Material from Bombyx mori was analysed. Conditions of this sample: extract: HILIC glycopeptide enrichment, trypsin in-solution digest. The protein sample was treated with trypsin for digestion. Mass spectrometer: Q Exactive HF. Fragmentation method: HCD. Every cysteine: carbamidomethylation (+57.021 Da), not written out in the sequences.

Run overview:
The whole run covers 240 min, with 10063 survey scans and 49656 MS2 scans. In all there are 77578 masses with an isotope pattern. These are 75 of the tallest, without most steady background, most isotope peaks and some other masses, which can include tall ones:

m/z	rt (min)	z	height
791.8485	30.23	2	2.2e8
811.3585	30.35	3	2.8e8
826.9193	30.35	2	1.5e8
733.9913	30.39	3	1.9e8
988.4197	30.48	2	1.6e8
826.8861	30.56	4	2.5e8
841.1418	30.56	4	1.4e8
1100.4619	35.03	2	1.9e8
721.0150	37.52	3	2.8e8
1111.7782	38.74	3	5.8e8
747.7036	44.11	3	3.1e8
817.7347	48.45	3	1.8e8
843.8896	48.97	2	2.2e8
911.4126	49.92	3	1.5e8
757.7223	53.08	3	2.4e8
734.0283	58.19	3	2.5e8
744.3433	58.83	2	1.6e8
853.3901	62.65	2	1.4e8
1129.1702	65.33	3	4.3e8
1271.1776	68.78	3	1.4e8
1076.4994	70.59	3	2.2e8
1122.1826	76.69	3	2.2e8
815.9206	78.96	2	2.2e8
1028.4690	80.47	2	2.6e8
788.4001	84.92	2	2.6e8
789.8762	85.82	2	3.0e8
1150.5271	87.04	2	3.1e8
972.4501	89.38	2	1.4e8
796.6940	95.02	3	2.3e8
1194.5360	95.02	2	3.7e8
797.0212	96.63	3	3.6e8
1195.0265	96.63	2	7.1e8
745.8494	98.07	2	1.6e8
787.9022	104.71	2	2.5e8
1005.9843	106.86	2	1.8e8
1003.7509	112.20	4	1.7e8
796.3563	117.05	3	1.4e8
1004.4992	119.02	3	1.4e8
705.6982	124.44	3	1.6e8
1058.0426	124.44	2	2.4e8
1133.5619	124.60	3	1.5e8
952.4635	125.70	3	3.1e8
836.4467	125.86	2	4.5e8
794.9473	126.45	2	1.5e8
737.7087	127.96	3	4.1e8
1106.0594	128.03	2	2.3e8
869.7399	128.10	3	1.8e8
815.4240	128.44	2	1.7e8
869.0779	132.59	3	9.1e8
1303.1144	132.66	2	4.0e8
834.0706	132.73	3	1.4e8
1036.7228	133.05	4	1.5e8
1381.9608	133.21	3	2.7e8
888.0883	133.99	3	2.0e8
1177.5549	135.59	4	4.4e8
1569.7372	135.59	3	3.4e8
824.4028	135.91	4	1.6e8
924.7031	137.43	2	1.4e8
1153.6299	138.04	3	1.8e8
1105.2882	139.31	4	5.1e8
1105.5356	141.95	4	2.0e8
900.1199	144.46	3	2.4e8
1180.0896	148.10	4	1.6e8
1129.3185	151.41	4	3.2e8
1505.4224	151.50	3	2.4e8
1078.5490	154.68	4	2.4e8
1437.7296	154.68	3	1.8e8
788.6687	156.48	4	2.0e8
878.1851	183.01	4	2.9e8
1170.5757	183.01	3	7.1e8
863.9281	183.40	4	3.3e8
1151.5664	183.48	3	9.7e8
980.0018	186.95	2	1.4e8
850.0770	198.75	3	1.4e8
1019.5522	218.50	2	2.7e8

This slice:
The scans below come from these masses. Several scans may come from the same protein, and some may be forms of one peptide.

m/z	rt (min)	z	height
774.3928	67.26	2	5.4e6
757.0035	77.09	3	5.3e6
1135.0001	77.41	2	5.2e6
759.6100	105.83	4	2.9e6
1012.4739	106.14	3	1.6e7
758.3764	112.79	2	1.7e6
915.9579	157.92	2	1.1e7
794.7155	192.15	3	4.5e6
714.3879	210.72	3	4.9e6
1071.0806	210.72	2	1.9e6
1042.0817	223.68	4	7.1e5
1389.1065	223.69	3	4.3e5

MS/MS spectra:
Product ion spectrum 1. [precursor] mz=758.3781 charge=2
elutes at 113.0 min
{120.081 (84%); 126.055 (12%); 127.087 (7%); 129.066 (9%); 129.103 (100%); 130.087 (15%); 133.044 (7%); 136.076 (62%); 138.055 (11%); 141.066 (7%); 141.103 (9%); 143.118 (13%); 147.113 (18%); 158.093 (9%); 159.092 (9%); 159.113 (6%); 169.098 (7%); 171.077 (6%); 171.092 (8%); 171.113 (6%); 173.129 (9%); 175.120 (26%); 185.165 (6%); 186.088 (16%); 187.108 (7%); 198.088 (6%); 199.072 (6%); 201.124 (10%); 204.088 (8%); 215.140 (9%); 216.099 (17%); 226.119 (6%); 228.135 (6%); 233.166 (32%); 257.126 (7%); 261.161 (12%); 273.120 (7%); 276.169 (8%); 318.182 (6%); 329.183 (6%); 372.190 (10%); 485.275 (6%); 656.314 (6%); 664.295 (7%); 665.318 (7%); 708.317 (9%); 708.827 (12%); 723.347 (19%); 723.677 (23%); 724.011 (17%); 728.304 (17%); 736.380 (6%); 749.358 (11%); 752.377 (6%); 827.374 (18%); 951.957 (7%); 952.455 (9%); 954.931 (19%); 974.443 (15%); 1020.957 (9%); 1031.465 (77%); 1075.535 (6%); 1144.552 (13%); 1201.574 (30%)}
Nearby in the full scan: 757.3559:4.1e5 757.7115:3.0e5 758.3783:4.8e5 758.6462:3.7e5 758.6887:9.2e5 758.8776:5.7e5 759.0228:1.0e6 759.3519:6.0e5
Assignment: VSQGIGFVCYETR [0.99]
From: RRM domain-containing protein (A0A8R2R432)
Peak assignments: 175.120 -> y1+; 276.169 -> y2+; 728.304 -> y5+; 827.374 -> y6+; 974.443 -> y7+; 1031.465 -> y8+; 1144.552 -> y9+; 1201.574 -> y10+; 665.318 -> y11++; 187.108 -> b2+; 372.190 -> b4+; 485.275 -> b5+; 158.093 -> y1-NH3+; 656.314 -> y11-H2O++; 169.098 -> b2-H2O+; 159.113 -> a2+; 749.358 -> prec-H2O++; 143.118 -> internal GI-CO; 171.113 -> internal GI; 186.088 -> internal QG; 198.088 -> internal SQ-H2O; 216.099 -> internal SQ; 228.135 -> internal GIG; 273.120 -> internal SQG; 318.182 -> internal IGF; 120.081 -> imm(F); 133.044 -> imm(C(cam)); 136.076 -> imm(Y)

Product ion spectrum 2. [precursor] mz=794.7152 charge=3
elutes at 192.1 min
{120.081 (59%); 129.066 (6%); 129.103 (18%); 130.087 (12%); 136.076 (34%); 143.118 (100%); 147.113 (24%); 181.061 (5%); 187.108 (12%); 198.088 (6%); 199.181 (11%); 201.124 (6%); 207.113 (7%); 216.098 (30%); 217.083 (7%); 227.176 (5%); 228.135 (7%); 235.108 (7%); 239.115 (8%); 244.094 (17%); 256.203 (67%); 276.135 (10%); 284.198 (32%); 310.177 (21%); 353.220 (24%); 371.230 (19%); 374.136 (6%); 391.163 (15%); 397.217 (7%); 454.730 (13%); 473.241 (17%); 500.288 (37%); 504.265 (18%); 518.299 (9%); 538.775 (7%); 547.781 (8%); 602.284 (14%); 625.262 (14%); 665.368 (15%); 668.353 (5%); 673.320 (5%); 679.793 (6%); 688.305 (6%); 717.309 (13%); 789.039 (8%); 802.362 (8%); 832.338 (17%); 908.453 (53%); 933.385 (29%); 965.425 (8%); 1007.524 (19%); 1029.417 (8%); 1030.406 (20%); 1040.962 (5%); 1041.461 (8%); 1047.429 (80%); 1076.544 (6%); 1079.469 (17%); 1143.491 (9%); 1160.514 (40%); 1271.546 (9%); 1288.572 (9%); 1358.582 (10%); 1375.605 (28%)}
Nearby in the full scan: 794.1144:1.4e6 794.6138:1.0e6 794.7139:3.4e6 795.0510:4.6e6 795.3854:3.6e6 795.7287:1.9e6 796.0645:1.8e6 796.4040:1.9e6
Assignment: none found

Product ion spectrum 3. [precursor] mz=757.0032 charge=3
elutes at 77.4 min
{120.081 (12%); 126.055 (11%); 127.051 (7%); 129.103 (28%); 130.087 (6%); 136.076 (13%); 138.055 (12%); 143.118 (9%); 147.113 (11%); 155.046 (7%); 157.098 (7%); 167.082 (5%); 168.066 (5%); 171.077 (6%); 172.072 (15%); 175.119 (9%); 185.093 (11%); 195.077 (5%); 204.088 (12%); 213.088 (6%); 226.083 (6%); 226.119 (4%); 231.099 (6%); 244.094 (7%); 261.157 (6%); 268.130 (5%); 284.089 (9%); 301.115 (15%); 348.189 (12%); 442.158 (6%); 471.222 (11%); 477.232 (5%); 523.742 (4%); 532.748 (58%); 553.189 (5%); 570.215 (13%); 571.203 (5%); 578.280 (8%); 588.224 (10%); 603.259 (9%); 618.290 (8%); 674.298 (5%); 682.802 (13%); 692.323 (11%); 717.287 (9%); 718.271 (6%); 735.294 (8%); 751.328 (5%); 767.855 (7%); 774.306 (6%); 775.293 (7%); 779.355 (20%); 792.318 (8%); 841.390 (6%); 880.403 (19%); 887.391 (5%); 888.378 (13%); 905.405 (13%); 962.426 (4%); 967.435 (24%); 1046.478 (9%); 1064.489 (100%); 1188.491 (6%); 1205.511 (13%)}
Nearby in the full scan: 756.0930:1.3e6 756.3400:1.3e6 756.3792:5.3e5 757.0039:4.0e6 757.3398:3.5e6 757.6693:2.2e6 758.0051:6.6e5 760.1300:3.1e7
Assignment: ETDNQFGIGNEPSTSNTESNK [0.99]
From: NHR domain-containing protein (A0A8R2QVM6)
Peak assignments: 147.113 -> y1+; 261.157 -> y2+; 348.189 -> y3+; 477.232 -> y4+; 578.280 -> y5+; 692.323 -> y6+; 779.355 -> y7+; 880.403 -> y8+; 967.435 -> y9+; 1064.489 -> y10+; 532.748 -> y10++; 682.802 -> y13++; 767.855 -> y15++; 841.390 -> y16++; 231.099 -> b2+; 588.224 -> b5+; 735.294 -> b6+; 792.318 -> b7+; 905.405 -> b8+; 962.426 -> b9+; 1205.511 -> b11+; 129.103 -> y1-H2O+; 130.087 -> y1-NH3+; 1046.478 -> y10-H2O+; 523.742 -> y10-H2O++; 213.088 -> b2-H2O+; 442.158 -> b4-H2O+; 570.215 -> b5-H2O+; 571.203 -> b5-NH3+; 717.287 -> b6-H2O+; 718.271 -> b6-NH3+; 774.306 -> b7-H2O+; 775.293 -> b7-NH3+; 887.391 -> b8-H2O+; 888.378 -> b8-NH3+; 1188.491 -> b11-NH3+; 751.328 -> prec-NH3+++; 157.098 -> internal PS-CO; 167.082 -> internal PS-H2O; 172.072 -> internal GN; 185.093 -> internal PS; 226.083 -> internal NE-H2O; 244.094 -> internal NE; 301.115 -> internal GNE; 120.081 -> imm(F)

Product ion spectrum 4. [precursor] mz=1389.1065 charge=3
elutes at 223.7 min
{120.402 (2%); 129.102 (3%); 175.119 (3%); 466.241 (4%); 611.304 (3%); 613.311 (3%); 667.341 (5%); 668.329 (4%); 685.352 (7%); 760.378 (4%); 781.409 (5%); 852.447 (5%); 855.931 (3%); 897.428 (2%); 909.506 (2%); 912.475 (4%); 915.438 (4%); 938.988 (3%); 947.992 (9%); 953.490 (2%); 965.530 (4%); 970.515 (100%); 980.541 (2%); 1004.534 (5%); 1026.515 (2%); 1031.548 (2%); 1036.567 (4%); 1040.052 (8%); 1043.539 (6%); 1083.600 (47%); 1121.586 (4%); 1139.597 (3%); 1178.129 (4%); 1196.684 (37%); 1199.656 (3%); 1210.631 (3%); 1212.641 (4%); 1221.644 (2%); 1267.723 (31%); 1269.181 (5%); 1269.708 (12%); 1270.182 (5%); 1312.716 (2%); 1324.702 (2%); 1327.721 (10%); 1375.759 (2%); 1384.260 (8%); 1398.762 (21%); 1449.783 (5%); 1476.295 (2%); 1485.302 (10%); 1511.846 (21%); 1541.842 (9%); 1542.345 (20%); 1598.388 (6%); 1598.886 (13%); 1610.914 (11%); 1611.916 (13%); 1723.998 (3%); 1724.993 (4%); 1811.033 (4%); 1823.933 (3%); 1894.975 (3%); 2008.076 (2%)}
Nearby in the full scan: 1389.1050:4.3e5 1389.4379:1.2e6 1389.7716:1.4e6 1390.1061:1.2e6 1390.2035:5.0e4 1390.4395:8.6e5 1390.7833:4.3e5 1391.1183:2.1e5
Assignment: ETIQNVTEKPPSSIEGIAIAYLSLVIMAILPIFFGSFR [0.99]
From: Presenilin-like signal peptide peptidase (693088, Q2F650)
Peak assignments: 175.119 -> y1+; 466.241 -> y4+; 613.311 -> y5+; 760.378 -> y6+; 970.515 -> y8+; 1083.600 -> y9+; 1196.684 -> y10+; 1267.723 -> y11+; 1398.762 -> y12+; 1511.846 -> y13+; 1610.914 -> y14+; 1723.998 -> y15+; 1811.033 -> y16+; 685.352 -> b6+; 915.438 -> b8+; 1043.539 -> b9+; 855.931 -> b16++; 1823.933 -> b17+; 912.475 -> b17++; 1894.975 -> b18+; 947.992 -> b18++; 2008.076 -> b19+; 1004.534 -> b19++; 1040.052 -> b20++; 1121.586 -> b21++; 1178.129 -> b22++; 1221.644 -> b23++; 1327.721 -> b25++; 1384.260 -> b26++; 1449.783 -> b27++; 1485.302 -> b28++; 1541.842 -> b29++; 1598.388 -> b30++; 953.490 -> y8-NH3+; 667.341 -> b6-H2O+; 668.329 -> b6-NH3+; 897.428 -> b8-H2O+; 1026.515 -> b9-NH3+; 938.988 -> b18-H2O++; 1031.548 -> b20-NH3++; 1212.641 -> b23-H2O++; 1269.181 -> b24-H2O++; 1375.759 -> b26-NH3++; 1476.295 -> b28-H2O++; 611.304 -> internal PPSSIE; 1542.345 -> b29++ isotope; 1598.886 -> b30++ isotope; 1611.916 -> y14+ isotope; 1724.993 -> y15+ isotope

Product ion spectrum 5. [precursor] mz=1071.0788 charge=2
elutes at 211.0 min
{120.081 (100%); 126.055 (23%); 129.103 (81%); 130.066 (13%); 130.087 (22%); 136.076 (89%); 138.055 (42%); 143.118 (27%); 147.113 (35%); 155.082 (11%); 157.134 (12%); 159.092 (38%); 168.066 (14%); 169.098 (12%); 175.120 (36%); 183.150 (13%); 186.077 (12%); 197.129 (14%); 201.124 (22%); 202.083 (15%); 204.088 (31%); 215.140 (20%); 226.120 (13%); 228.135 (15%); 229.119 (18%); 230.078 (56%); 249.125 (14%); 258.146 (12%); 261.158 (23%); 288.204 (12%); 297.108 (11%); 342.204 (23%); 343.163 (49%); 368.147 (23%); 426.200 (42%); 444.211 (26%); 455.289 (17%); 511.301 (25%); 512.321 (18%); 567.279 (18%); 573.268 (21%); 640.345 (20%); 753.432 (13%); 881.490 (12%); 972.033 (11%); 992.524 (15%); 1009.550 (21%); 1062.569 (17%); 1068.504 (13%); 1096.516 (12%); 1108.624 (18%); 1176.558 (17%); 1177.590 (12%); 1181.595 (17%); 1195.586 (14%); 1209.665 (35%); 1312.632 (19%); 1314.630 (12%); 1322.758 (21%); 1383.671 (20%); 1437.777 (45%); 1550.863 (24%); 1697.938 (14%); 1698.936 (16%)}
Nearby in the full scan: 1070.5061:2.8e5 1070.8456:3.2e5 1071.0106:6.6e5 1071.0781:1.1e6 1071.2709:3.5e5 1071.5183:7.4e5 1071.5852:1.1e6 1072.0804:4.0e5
Assignment: NDLTFLDLTVQQIEHLNK [0.99]
From: UTP--glucose-1-phosphate uridylyltransferase (A0A8R1WMA5)
Peak assignments: 147.113 -> y1+; 261.158 -> y2+; 511.301 -> y4+; 640.345 -> y5+; 753.432 -> y6+; 881.490 -> y7+; 1009.550 -> y8+; 1108.624 -> y9+; 1209.665 -> y10+; 1322.758 -> y11+; 1437.777 -> y12+; 1550.863 -> y13+; 1697.938 -> y14+; 230.078 -> b2+; 343.163 -> b3+; 444.211 -> b4+; 129.103 -> y1-H2O+; 130.087 -> y1-NH3+; 992.524 -> y8-NH3+; 426.200 -> b4-H2O+; 573.268 -> b5-H2O+; 202.083 -> a2+; 1062.569 -> prec-NH3++; 197.129 -> internal LT-H2O; 201.124 -> internal TV; 215.140 -> internal LT; 228.135 -> internal VQ; 229.119 -> internal DL; 249.125 -> internal TF; 342.204 -> internal LDL; 120.081 -> imm(F); 1698.936 -> y14+ isotope

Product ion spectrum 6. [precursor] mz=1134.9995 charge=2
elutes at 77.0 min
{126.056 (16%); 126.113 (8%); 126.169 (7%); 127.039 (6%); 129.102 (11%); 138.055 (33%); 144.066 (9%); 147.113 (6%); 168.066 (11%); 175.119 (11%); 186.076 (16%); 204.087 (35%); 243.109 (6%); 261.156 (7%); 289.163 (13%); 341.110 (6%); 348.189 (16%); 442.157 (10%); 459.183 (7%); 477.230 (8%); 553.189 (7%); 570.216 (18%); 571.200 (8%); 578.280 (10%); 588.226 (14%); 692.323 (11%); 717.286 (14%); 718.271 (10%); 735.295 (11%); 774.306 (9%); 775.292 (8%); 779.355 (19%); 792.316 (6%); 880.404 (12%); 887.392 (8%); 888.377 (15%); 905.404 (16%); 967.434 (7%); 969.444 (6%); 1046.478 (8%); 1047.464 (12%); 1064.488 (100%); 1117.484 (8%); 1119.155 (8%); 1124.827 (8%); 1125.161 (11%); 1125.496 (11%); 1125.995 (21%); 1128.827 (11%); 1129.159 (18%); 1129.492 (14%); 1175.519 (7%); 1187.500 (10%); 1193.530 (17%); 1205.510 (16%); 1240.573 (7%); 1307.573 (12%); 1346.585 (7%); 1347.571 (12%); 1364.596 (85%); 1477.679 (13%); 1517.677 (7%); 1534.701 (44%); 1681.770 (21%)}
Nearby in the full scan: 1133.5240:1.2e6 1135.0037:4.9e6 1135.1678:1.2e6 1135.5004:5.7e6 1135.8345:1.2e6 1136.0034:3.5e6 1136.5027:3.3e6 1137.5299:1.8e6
The same neutral mass as scan 3, at another charge and at about the same time. The peaks in common include that scan's y3+, y4+, y5+, y6+, y7+, y8+, y9+ and y10+.
Assignment: ETDNQFGIGNEPSTSNTESNK [0.99]
From: NHR domain-containing protein (A0A8R2QVM6)
Peak assignments: 147.113 -> y1+; 261.156 -> y2+; 348.189 -> y3+; 477.230 -> y4+; 578.280 -> y5+; 692.323 -> y6+; 779.355 -> y7+; 880.404 -> y8+; 967.434 -> y9+; 1064.488 -> y10+; 1193.530 -> y11+; 1307.573 -> y12+; 1364.596 -> y13+; 1477.679 -> y14+; 1534.701 -> y15+; 1681.770 -> y16+; 588.226 -> b5+; 735.295 -> b6+; 792.316 -> b7+; 905.404 -> b8+; 1205.510 -> b11+; 129.102 -> y1-H2O+; 1046.478 -> y10-H2O+; 1047.464 -> y10-NH3+; 1175.519 -> y11-H2O+; 1346.585 -> y13-H2O+; 1347.571 -> y13-NH3+; 1517.677 -> y15-NH3+; 442.157 -> b4-H2O+; 570.216 -> b5-H2O+; 571.200 -> b5-NH3+; 717.286 -> b6-H2O+; 718.271 -> b6-NH3+; 774.306 -> b7-H2O+; 775.292 -> b7-NH3+; 887.392 -> b8-H2O+; 888.377 -> b8-NH3+; 1187.500 -> b11-H2O+; 1125.995 -> prec-H2O++; 243.109 -> internal NQ; 459.183 -> internal TDNQ

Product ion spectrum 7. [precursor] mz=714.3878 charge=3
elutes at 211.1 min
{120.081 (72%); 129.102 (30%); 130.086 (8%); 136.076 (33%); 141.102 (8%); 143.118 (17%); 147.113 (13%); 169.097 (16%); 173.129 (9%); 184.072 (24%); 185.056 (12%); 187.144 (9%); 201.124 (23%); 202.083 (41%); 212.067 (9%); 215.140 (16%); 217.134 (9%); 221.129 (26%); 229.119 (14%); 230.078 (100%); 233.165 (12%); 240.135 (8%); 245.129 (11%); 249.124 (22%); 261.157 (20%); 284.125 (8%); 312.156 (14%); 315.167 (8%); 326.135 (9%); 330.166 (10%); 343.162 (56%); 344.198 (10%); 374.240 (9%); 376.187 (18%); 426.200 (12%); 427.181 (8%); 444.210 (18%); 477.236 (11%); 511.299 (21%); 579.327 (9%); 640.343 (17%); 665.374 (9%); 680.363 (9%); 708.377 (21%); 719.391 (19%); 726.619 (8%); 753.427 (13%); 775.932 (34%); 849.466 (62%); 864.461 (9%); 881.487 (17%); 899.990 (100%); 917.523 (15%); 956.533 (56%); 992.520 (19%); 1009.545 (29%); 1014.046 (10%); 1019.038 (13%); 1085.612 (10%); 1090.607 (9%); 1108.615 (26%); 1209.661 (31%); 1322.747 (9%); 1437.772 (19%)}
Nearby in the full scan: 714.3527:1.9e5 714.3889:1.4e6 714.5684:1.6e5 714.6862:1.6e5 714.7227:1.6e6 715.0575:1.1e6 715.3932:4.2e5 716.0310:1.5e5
Same neutral mass as scan 5, in a different charge state and at about the same time. Recurring here: that scan's y5+, y6+, y7+, y8+, y9+, y10+, y11+ and y12+.
Assignment: NDLTFLDLTVQQIEHLNK [0.99]
From: UTP--glucose-1-phosphate uridylyltransferase (A0A8R1WMA5)
Peak assignments: 147.113 -> y1+; 261.157 -> y2+; 374.240 -> y3+; 511.299 -> y4+; 640.343 -> y5+; 753.427 -> y6+; 881.487 -> y7+; 1009.545 -> y8+; 1108.615 -> y9+; 1209.661 -> y10+; 1322.747 -> y11+; 1437.772 -> y12+; 719.391 -> y12++; 775.932 -> y13++; 849.466 -> y14++; 899.990 -> y15++; 956.533 -> y16++; 1014.046 -> y17++; 230.078 -> b2+; 343.162 -> b3+; 444.210 -> b4+; 129.102 -> y1-H2O+; 130.086 -> y1-NH3+; 864.461 -> y7-NH3+; 992.520 -> y8-NH3+; 1090.607 -> y9-H2O+; 212.067 -> b2-H2O+; 326.135 -> b3-NH3+; 426.200 -> b4-H2O+; 427.181 -> b4-NH3+; 202.083 -> a2+; 315.167 -> a3+; 708.377 -> prec-H2O+++; 173.129 -> internal TV-CO; 187.144 -> internal LT-CO; 201.124 -> internal TV; 215.140 -> internal LT; 221.129 -> internal TF-CO; 229.119 -> internal DL; 249.124 -> internal TF; 312.156 -> internal DLT-H2O; 330.166 -> internal DLT; 376.187 -> internal FLD; 477.236 -> internal DLTF; 120.081 -> imm(F)

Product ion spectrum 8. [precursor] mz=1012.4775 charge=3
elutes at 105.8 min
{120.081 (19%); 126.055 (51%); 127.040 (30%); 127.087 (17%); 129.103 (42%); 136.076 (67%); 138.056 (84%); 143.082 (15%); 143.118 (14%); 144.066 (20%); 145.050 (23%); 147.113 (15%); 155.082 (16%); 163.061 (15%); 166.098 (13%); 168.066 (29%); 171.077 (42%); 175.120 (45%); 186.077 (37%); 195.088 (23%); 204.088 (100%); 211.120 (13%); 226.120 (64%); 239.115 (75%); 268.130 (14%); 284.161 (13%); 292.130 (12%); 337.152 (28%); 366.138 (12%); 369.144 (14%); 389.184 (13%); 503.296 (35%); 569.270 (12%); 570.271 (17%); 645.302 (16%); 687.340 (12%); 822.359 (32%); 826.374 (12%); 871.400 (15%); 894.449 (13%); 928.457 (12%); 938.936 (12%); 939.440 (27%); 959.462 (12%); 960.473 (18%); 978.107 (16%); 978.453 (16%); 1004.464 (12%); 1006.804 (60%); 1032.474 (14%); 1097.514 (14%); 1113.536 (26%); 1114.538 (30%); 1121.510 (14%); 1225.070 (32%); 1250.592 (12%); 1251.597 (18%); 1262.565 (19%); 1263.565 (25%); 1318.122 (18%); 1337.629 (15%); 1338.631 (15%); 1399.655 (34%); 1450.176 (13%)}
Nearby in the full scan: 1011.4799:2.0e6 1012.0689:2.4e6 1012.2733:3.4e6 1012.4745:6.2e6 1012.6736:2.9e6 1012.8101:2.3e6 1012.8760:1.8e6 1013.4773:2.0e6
Assignment: HTYSVGSQIADHSDSLSHGQFYDTNIR [0.90]
From: NHR domain-containing protein (A0A8R2QVM6)
Peak assignments: 175.120 -> y1+; 503.296 -> y4+; 928.457 -> y7+; 1113.536 -> y9+; 1250.592 -> y10+; 1337.629 -> y11+; 938.936 -> y16++; 239.115 -> b2+; 645.302 -> b6+; 570.271 -> b5-H2O+; 211.120 -> a2+; 1006.804 -> prec-NH3+++; 120.081 -> imm(F); 136.076 -> imm(Y); 1114.538 -> y9+ isotope; 1251.597 -> y10+ isotope; 1338.631 -> y11+ isotope

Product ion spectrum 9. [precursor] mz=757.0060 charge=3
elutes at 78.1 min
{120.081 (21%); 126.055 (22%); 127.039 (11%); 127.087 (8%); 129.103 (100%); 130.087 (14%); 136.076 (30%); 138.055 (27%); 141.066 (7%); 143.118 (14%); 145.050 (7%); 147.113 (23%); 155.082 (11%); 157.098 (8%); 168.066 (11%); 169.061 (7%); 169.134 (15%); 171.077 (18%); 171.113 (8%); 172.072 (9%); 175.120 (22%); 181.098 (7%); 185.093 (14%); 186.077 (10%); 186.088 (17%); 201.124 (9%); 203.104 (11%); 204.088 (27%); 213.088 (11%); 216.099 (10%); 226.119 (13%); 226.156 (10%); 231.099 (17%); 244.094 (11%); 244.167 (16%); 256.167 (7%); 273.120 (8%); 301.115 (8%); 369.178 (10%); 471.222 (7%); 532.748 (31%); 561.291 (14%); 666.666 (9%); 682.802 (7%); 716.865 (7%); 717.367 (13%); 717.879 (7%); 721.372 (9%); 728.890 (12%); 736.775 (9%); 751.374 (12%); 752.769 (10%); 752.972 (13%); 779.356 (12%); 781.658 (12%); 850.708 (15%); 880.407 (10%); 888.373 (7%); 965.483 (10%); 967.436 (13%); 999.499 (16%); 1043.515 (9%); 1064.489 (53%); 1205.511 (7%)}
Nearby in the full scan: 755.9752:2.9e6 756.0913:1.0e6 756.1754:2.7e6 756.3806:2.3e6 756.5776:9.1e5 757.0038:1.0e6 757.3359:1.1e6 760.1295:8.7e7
The same precursor as scan 3. Recurring here: that scan's b11+, y1+, y7+, y8+, y9+, y10+, y10++ and y13++.
Assignment: ETDNQFGIGNEPSTSNTESNK [0.90]
From: NHR domain-containing protein (A0A8R2QVM6)
Peak assignments: 147.113 -> y1+; 779.356 -> y7+; 880.407 -> y8+; 967.436 -> y9+; 1064.489 -> y10+; 532.748 -> y10++; 682.802 -> y13++; 231.099 -> b2+; 1205.511 -> b11+; 129.103 -> y1-H2O+; 130.087 -> y1-NH3+; 213.088 -> b2-H2O+; 888.373 -> b8-NH3+; 203.104 -> a2+; 301.115 -> internal GNE; 120.081 -> imm(F)

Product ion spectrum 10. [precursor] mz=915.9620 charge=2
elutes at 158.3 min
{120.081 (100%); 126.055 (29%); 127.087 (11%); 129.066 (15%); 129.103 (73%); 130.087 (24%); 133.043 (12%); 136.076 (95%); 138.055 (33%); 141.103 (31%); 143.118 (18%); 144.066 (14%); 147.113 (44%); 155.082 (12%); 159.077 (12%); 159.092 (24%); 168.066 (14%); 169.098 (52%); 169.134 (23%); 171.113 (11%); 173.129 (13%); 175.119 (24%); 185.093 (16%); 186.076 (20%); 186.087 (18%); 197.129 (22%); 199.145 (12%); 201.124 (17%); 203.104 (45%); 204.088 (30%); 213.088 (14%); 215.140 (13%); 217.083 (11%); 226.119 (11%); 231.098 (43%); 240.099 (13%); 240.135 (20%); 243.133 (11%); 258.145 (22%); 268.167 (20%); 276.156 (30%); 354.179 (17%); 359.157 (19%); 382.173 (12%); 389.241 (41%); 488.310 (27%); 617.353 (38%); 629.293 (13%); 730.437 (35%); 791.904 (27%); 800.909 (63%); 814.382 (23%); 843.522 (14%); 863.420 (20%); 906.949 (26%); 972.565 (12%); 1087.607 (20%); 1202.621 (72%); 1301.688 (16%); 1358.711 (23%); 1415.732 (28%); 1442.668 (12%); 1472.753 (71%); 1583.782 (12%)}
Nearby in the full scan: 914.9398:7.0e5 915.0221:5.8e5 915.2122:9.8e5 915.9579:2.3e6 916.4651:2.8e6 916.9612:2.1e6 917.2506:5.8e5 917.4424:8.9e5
Assignment: TEQGGGVDDEIIEVIEK [0.99]
From: Uridine diphosphate glucose pyrophosphatase NUDT14 (101741144, A0A8R2M7W0)
Peak assignments: 147.113 -> y1+; 276.156 -> y2+; 389.241 -> y3+; 488.310 -> y4+; 617.353 -> y5+; 730.437 -> y6+; 843.522 -> y7+; 972.565 -> y8+; 1202.621 -> y10+; 1301.688 -> y11+; 1358.711 -> y12+; 1415.732 -> y13+; 1472.753 -> y14+; 800.909 -> y15++; 231.098 -> b2+; 359.157 -> b3+; 629.293 -> b7+; 1442.668 -> b14+; 129.103 -> y1-H2O+; 130.087 -> y1-NH3+; 258.145 -> y2-H2O+; 1583.782 -> y15-NH3+; 791.904 -> y15-H2O++; 213.088 -> b2-H2O+; 203.104 -> a2+; 906.949 -> prec-H2O++; 186.087 -> internal QG; 215.140 -> internal EI-CO; 243.133 -> internal EI

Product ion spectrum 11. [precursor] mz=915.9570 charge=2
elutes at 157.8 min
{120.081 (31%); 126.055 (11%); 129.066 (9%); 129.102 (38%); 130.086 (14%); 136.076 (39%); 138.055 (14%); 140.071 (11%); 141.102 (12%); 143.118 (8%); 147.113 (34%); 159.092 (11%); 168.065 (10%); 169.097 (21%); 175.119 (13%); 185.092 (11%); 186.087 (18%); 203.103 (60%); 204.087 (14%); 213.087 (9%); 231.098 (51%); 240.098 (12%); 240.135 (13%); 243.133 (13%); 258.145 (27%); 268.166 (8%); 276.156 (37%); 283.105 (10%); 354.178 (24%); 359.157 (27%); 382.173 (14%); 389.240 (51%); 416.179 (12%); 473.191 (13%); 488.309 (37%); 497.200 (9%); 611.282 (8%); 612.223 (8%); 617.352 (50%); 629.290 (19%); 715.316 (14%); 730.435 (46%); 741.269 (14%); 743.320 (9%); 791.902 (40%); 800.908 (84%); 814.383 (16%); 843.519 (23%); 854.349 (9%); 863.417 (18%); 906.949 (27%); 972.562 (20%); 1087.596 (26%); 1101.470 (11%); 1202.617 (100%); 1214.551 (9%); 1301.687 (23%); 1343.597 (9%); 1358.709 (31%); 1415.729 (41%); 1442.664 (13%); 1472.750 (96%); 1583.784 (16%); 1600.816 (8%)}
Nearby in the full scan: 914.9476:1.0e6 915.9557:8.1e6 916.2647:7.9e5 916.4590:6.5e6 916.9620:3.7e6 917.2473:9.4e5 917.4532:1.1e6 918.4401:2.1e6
The same precursor as scan 10. The peaks in common include that scan's y7+, y8+, y10+, y11+, y12+, y13+, y14+ and y15++.
Assignment: TEQGGGVDDEIIEVIEK [0.99]
From: Uridine diphosphate glucose pyrophosphatase NUDT14 (101741144, A0A8R2M7W0)
Peak assignments: 147.113 -> y1+; 276.156 -> y2+; 389.240 -> y3+; 488.309 -> y4+; 617.352 -> y5+; 730.435 -> y6+; 843.519 -> y7+; 972.562 -> y8+; 1087.596 -> y9+; 1202.617 -> y10+; 1301.687 -> y11+; 1358.709 -> y12+; 1415.729 -> y13+; 1472.750 -> y14+; 1600.816 -> y15+; 800.908 -> y15++; 231.098 -> b2+; 359.157 -> b3+; 416.179 -> b4+; 629.290 -> b7+; 1101.470 -> b11+; 1214.551 -> b12+; 1343.597 -> b13+; 1442.664 -> b14+; 129.102 -> y1-H2O+; 130.086 -> y1-NH3+; 258.145 -> y2-H2O+; 1583.784 -> y15-NH3+; 791.902 -> y15-H2O++; 213.087 -> b2-H2O+; 611.282 -> b7-H2O+; 203.103 -> a2+; 906.949 -> prec-H2O++; 186.087 -> internal QG; 243.133 -> internal EI; 473.191 -> internal DDEI

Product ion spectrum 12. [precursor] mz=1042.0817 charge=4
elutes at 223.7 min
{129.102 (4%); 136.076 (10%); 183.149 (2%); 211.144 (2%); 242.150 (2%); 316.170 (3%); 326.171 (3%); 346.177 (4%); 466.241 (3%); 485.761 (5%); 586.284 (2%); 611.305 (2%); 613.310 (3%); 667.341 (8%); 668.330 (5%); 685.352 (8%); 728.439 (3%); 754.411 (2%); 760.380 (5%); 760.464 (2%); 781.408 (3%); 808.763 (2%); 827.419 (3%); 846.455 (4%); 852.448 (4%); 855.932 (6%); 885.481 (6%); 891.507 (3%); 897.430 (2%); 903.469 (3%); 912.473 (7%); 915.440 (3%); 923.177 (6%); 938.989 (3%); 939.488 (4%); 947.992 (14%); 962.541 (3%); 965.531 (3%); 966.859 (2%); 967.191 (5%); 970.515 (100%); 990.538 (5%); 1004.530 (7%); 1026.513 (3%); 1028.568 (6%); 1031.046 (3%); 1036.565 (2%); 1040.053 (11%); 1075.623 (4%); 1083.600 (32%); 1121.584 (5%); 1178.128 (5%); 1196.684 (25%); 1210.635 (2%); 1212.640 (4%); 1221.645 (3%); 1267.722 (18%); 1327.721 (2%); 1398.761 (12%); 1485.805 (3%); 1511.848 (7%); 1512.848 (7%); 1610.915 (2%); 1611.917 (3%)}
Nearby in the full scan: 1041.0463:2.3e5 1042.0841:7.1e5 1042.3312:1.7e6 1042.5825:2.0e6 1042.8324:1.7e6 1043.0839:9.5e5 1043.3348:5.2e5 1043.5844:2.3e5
The same neutral mass as scan 4, in a different charge state and at about the same time. Shared peaks include scan 4's y6+, y8+, y9+, y10+, y11+, y12+, y13+ and y14+.
Assignment: ETIQNVTEKPPSSIEGIAIAYLSLVIMAILPIFFGSFR [0.99]
From: Presenilin-like signal peptide peptidase (693088, Q2F650)
Peak assignments: 466.241 -> y4+; 613.310 -> y5+; 760.380 -> y6+; 970.515 -> y8+; 485.761 -> y8++; 1083.600 -> y9+; 1196.684 -> y10+; 1267.722 -> y11+; 1398.761 -> y12+; 1511.848 -> y13+; 1610.915 -> y14+; 586.284 -> b5+; 685.352 -> b6+; 915.440 -> b8+; 827.419 -> b15++; 855.932 -> b16++; 912.473 -> b17++; 947.992 -> b18++; 1004.530 -> b19++; 1040.053 -> b20++; 1121.584 -> b21++; 1178.128 -> b22++; 1221.645 -> b23++; 1327.721 -> b25++; 326.171 -> b3-H2O+; 667.341 -> b6-H2O+; 668.330 -> b6-NH3+; 897.430 -> b8-H2O+; 1026.513 -> b9-NH3+; 903.469 -> b17-H2O++; 938.989 -> b18-H2O++; 1031.046 -> b20-H2O++; 1212.640 -> b23-H2O++; 183.149 -> internal LP-CO; 211.144 -> internal LP; 242.150 -> internal IQ; 316.170 -> internal IMA; 611.305 -> internal PPSSIE; 136.076 -> imm(Y); 939.488 -> b18-H2O++ isotope; 1512.848 -> y13+ isotope; 1611.917 -> y14+ isotope

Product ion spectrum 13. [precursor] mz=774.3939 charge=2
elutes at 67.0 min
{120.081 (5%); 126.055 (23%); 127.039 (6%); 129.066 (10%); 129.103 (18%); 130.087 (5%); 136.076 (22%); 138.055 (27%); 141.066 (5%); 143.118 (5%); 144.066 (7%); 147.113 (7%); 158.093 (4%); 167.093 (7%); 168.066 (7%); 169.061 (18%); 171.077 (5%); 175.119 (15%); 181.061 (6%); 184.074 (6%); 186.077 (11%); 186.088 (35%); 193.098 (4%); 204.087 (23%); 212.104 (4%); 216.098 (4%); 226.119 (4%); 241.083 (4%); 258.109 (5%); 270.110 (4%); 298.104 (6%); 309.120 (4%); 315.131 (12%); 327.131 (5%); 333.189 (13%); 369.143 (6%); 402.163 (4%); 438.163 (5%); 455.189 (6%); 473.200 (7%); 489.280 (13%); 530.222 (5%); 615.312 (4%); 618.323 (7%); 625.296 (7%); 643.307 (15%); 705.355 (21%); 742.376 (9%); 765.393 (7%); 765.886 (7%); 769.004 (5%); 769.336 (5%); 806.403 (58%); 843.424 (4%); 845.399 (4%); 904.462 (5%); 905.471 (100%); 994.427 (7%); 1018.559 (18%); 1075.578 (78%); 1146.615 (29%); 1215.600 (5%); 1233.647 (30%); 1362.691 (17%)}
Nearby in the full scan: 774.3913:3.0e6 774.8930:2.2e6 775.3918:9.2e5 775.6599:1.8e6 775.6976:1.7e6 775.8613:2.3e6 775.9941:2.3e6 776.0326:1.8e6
Assignment: GQESAGIVTSEGVSAR [0.99]
From: Amidophosphoribosyltransferase (A0A8R2R3B9)
Peak assignments: 175.119 -> y1+; 333.189 -> y3+; 489.280 -> y5+; 618.323 -> y6+; 705.355 -> y7+; 806.403 -> y8+; 905.471 -> y9+; 1018.559 -> y10+; 1075.578 -> y11+; 1146.615 -> y12+; 1233.647 -> y13+; 1362.691 -> y14+; 186.088 -> b2+; 315.131 -> b3+; 402.163 -> b4+; 473.200 -> b5+; 530.222 -> b6+; 643.307 -> b7+; 742.376 -> b8+; 843.424 -> b9+; 1215.600 -> b13+; 169.061 -> b2-NH3+; 298.104 -> b3-NH3+; 455.189 -> b5-H2O+; 625.296 -> b7-H2O+; 158.093 -> a2+; 615.312 -> a7+; 129.066 -> internal AG; 216.098 -> internal SAG; 258.109 -> internal QE

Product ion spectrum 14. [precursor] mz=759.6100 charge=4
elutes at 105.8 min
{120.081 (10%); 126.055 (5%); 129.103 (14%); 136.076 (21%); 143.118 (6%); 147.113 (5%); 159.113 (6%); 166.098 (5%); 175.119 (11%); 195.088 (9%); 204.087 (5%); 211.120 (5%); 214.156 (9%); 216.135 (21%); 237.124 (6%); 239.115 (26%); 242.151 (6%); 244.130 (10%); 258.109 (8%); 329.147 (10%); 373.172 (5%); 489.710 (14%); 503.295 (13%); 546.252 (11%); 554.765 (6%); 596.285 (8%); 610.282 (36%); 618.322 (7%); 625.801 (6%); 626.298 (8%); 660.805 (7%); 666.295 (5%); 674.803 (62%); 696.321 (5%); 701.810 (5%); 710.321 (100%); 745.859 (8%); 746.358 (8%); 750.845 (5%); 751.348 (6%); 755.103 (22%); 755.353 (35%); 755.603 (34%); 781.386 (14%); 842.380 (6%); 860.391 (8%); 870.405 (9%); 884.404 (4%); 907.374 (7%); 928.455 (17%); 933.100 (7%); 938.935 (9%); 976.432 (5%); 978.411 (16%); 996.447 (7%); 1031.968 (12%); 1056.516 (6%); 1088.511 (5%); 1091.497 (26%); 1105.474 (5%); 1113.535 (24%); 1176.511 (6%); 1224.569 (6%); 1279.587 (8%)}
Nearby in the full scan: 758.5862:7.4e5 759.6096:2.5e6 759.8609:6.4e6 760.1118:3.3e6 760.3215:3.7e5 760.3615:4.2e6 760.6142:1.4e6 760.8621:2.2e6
Same neutral mass as scan 8, in a different charge state and at about the same time. The peaks in common include that scan's b2+, y1+, y4+, y7+, y9+ and y16++.
Assignment: HTYSVGSQIADHSDSLSHGQFYDTNIR [0.99]
From: NHR domain-containing protein (A0A8R2QVM6)
Peak assignments: 175.119 -> y1+; 503.295 -> y4+; 618.322 -> y5+; 781.386 -> y6+; 928.455 -> y7+; 1056.516 -> y8+; 1113.535 -> y9+; 625.801 -> y10++; 870.405 -> y15++; 938.935 -> y16++; 626.298 -> y16+++; 996.447 -> y17++; 1031.968 -> y18++; 1088.511 -> y19++; 1224.569 -> y22++; 933.100 -> y25+++; 239.115 -> b2+; 860.391 -> b8+; 660.805 -> y11-NH3++; 842.380 -> b8-H2O+; 884.404 -> b17-H2O++; 211.120 -> a2+; 755.103 -> prec-H2O++++; 755.353 -> prec-NH3++++; 244.130 -> internal SVG; 120.081 -> imm(F); 136.076 -> imm(Y); 755.603 -> prec-NH3++++ isotope

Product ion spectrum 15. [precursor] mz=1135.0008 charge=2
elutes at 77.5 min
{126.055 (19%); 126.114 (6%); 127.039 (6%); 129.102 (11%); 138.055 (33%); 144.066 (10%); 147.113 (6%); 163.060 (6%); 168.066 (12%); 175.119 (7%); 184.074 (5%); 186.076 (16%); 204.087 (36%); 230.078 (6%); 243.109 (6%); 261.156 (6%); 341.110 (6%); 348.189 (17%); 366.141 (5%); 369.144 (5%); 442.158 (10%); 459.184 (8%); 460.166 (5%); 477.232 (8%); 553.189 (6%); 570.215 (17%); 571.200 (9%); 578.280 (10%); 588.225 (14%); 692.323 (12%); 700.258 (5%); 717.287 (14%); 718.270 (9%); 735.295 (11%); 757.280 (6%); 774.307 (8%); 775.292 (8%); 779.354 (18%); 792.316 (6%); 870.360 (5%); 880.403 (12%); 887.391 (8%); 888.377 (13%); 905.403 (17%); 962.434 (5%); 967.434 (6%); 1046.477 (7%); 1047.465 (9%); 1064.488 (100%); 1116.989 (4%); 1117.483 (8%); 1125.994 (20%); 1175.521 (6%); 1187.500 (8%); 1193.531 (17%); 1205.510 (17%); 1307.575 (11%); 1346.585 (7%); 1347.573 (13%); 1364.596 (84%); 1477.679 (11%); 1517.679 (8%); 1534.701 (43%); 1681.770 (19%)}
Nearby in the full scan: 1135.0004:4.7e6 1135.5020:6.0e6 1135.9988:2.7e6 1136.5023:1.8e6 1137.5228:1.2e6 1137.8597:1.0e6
The same neutral mass as scan 3, at another charge and at about the same time. The peaks in common include that scan's y3+, y4+, y5+, y6+, y7+, y8+, y9+ and y10+.
Assignment: ETDNQFGIGNEPSTSNTESNK [0.99]
From: NHR domain-containing protein (A0A8R2QVM6)
Peak assignments: 147.113 -> y1+; 261.156 -> y2+; 348.189 -> y3+; 477.232 -> y4+; 578.280 -> y5+; 692.323 -> y6+; 779.354 -> y7+; 880.403 -> y8+; 967.434 -> y9+; 1064.488 -> y10+; 1193.531 -> y11+; 1307.575 -> y12+; 1364.596 -> y13+; 1477.679 -> y14+; 1534.701 -> y15+; 1681.770 -> y16+; 460.166 -> b4+; 588.225 -> b5+; 735.295 -> b6+; 792.316 -> b7+; 905.403 -> b8+; 1205.510 -> b11+; 129.102 -> y1-H2O+; 1046.477 -> y10-H2O+; 1047.465 -> y10-NH3+; 1175.521 -> y11-H2O+; 1346.585 -> y13-H2O+; 1347.573 -> y13-NH3+; 1517.679 -> y15-NH3+; 442.158 -> b4-H2O+; 570.215 -> b5-H2O+; 571.200 -> b5-NH3+; 717.287 -> b6-H2O+; 718.270 -> b6-NH3+; 774.307 -> b7-H2O+; 775.292 -> b7-NH3+; 887.391 -> b8-H2O+; 888.377 -> b8-NH3+; 1187.500 -> b11-H2O+; 1125.994 -> prec-H2O++; 230.078 -> internal DN; 243.109 -> internal NQ; 459.184 -> internal TDNQ

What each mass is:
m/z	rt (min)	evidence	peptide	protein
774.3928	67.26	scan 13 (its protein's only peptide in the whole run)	GQESAGIVTSEGVSAR	Amidophosphoribosyltransferase (A0A8R2R3B9) (rests on one peptide)
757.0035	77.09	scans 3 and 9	ETDNQFGIGNEPSTSNTESNK	NHR domain-containing protein (A0A8R2QVM6)
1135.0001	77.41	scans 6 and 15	ETDNQFGIGNEPSTSNTESNK	NHR domain-containing protein (A0A8R2QVM6)
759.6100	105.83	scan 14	HTYSVGSQIADHSDSLSHGQFYDTNIR	NHR domain-containing protein (A0A8R2QVM6)
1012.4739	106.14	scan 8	HTYSVGSQIADHSDSLSHGQFYDTNIR	NHR domain-containing protein (A0A8R2QVM6)
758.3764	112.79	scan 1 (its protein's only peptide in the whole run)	VSQGIGFVCYETR	RRM domain-containing protein (A0A8R2R432) (rests on one peptide)
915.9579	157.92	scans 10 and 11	TEQGGGVDDEIIEVIEK	Uridine diphosphate glucose pyrophosphatase NUDT14 (A0A8R2M7W0)
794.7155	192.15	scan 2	no label	-
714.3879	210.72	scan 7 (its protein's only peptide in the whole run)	NDLTFLDLTVQQIEHLNK	UTP--glucose-1-phosphate uridylyltransferase (A0A8R1WMA5) (rests on one peptide)
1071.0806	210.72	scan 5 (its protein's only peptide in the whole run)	NDLTFLDLTVQQIEHLNK	UTP--glucose-1-phosphate uridylyltransferase (A0A8R1WMA5) (rests on one peptide)
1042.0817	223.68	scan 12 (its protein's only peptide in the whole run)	ETIQNVTEKPPSSIEGIAIAYLSLVIMAILPIFFGSFR	Presenilin-like signal peptide peptidase (Q2F650) (rests on one peptide)
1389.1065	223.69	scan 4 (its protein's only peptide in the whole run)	ETIQNVTEKPPSSIEGIAIAYLSLVIMAILPIFFGSFR	Presenilin-like signal peptide peptidase (Q2F650) (rests on one peptide)

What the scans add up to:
- Scans 3, 6, 8, 9, 14 and 15: 2 peptides of NHR domain-containing protein (A0A8R2QVM6). These scans cover residues 1043-1063 and 1422-1448 of its 1691 residues.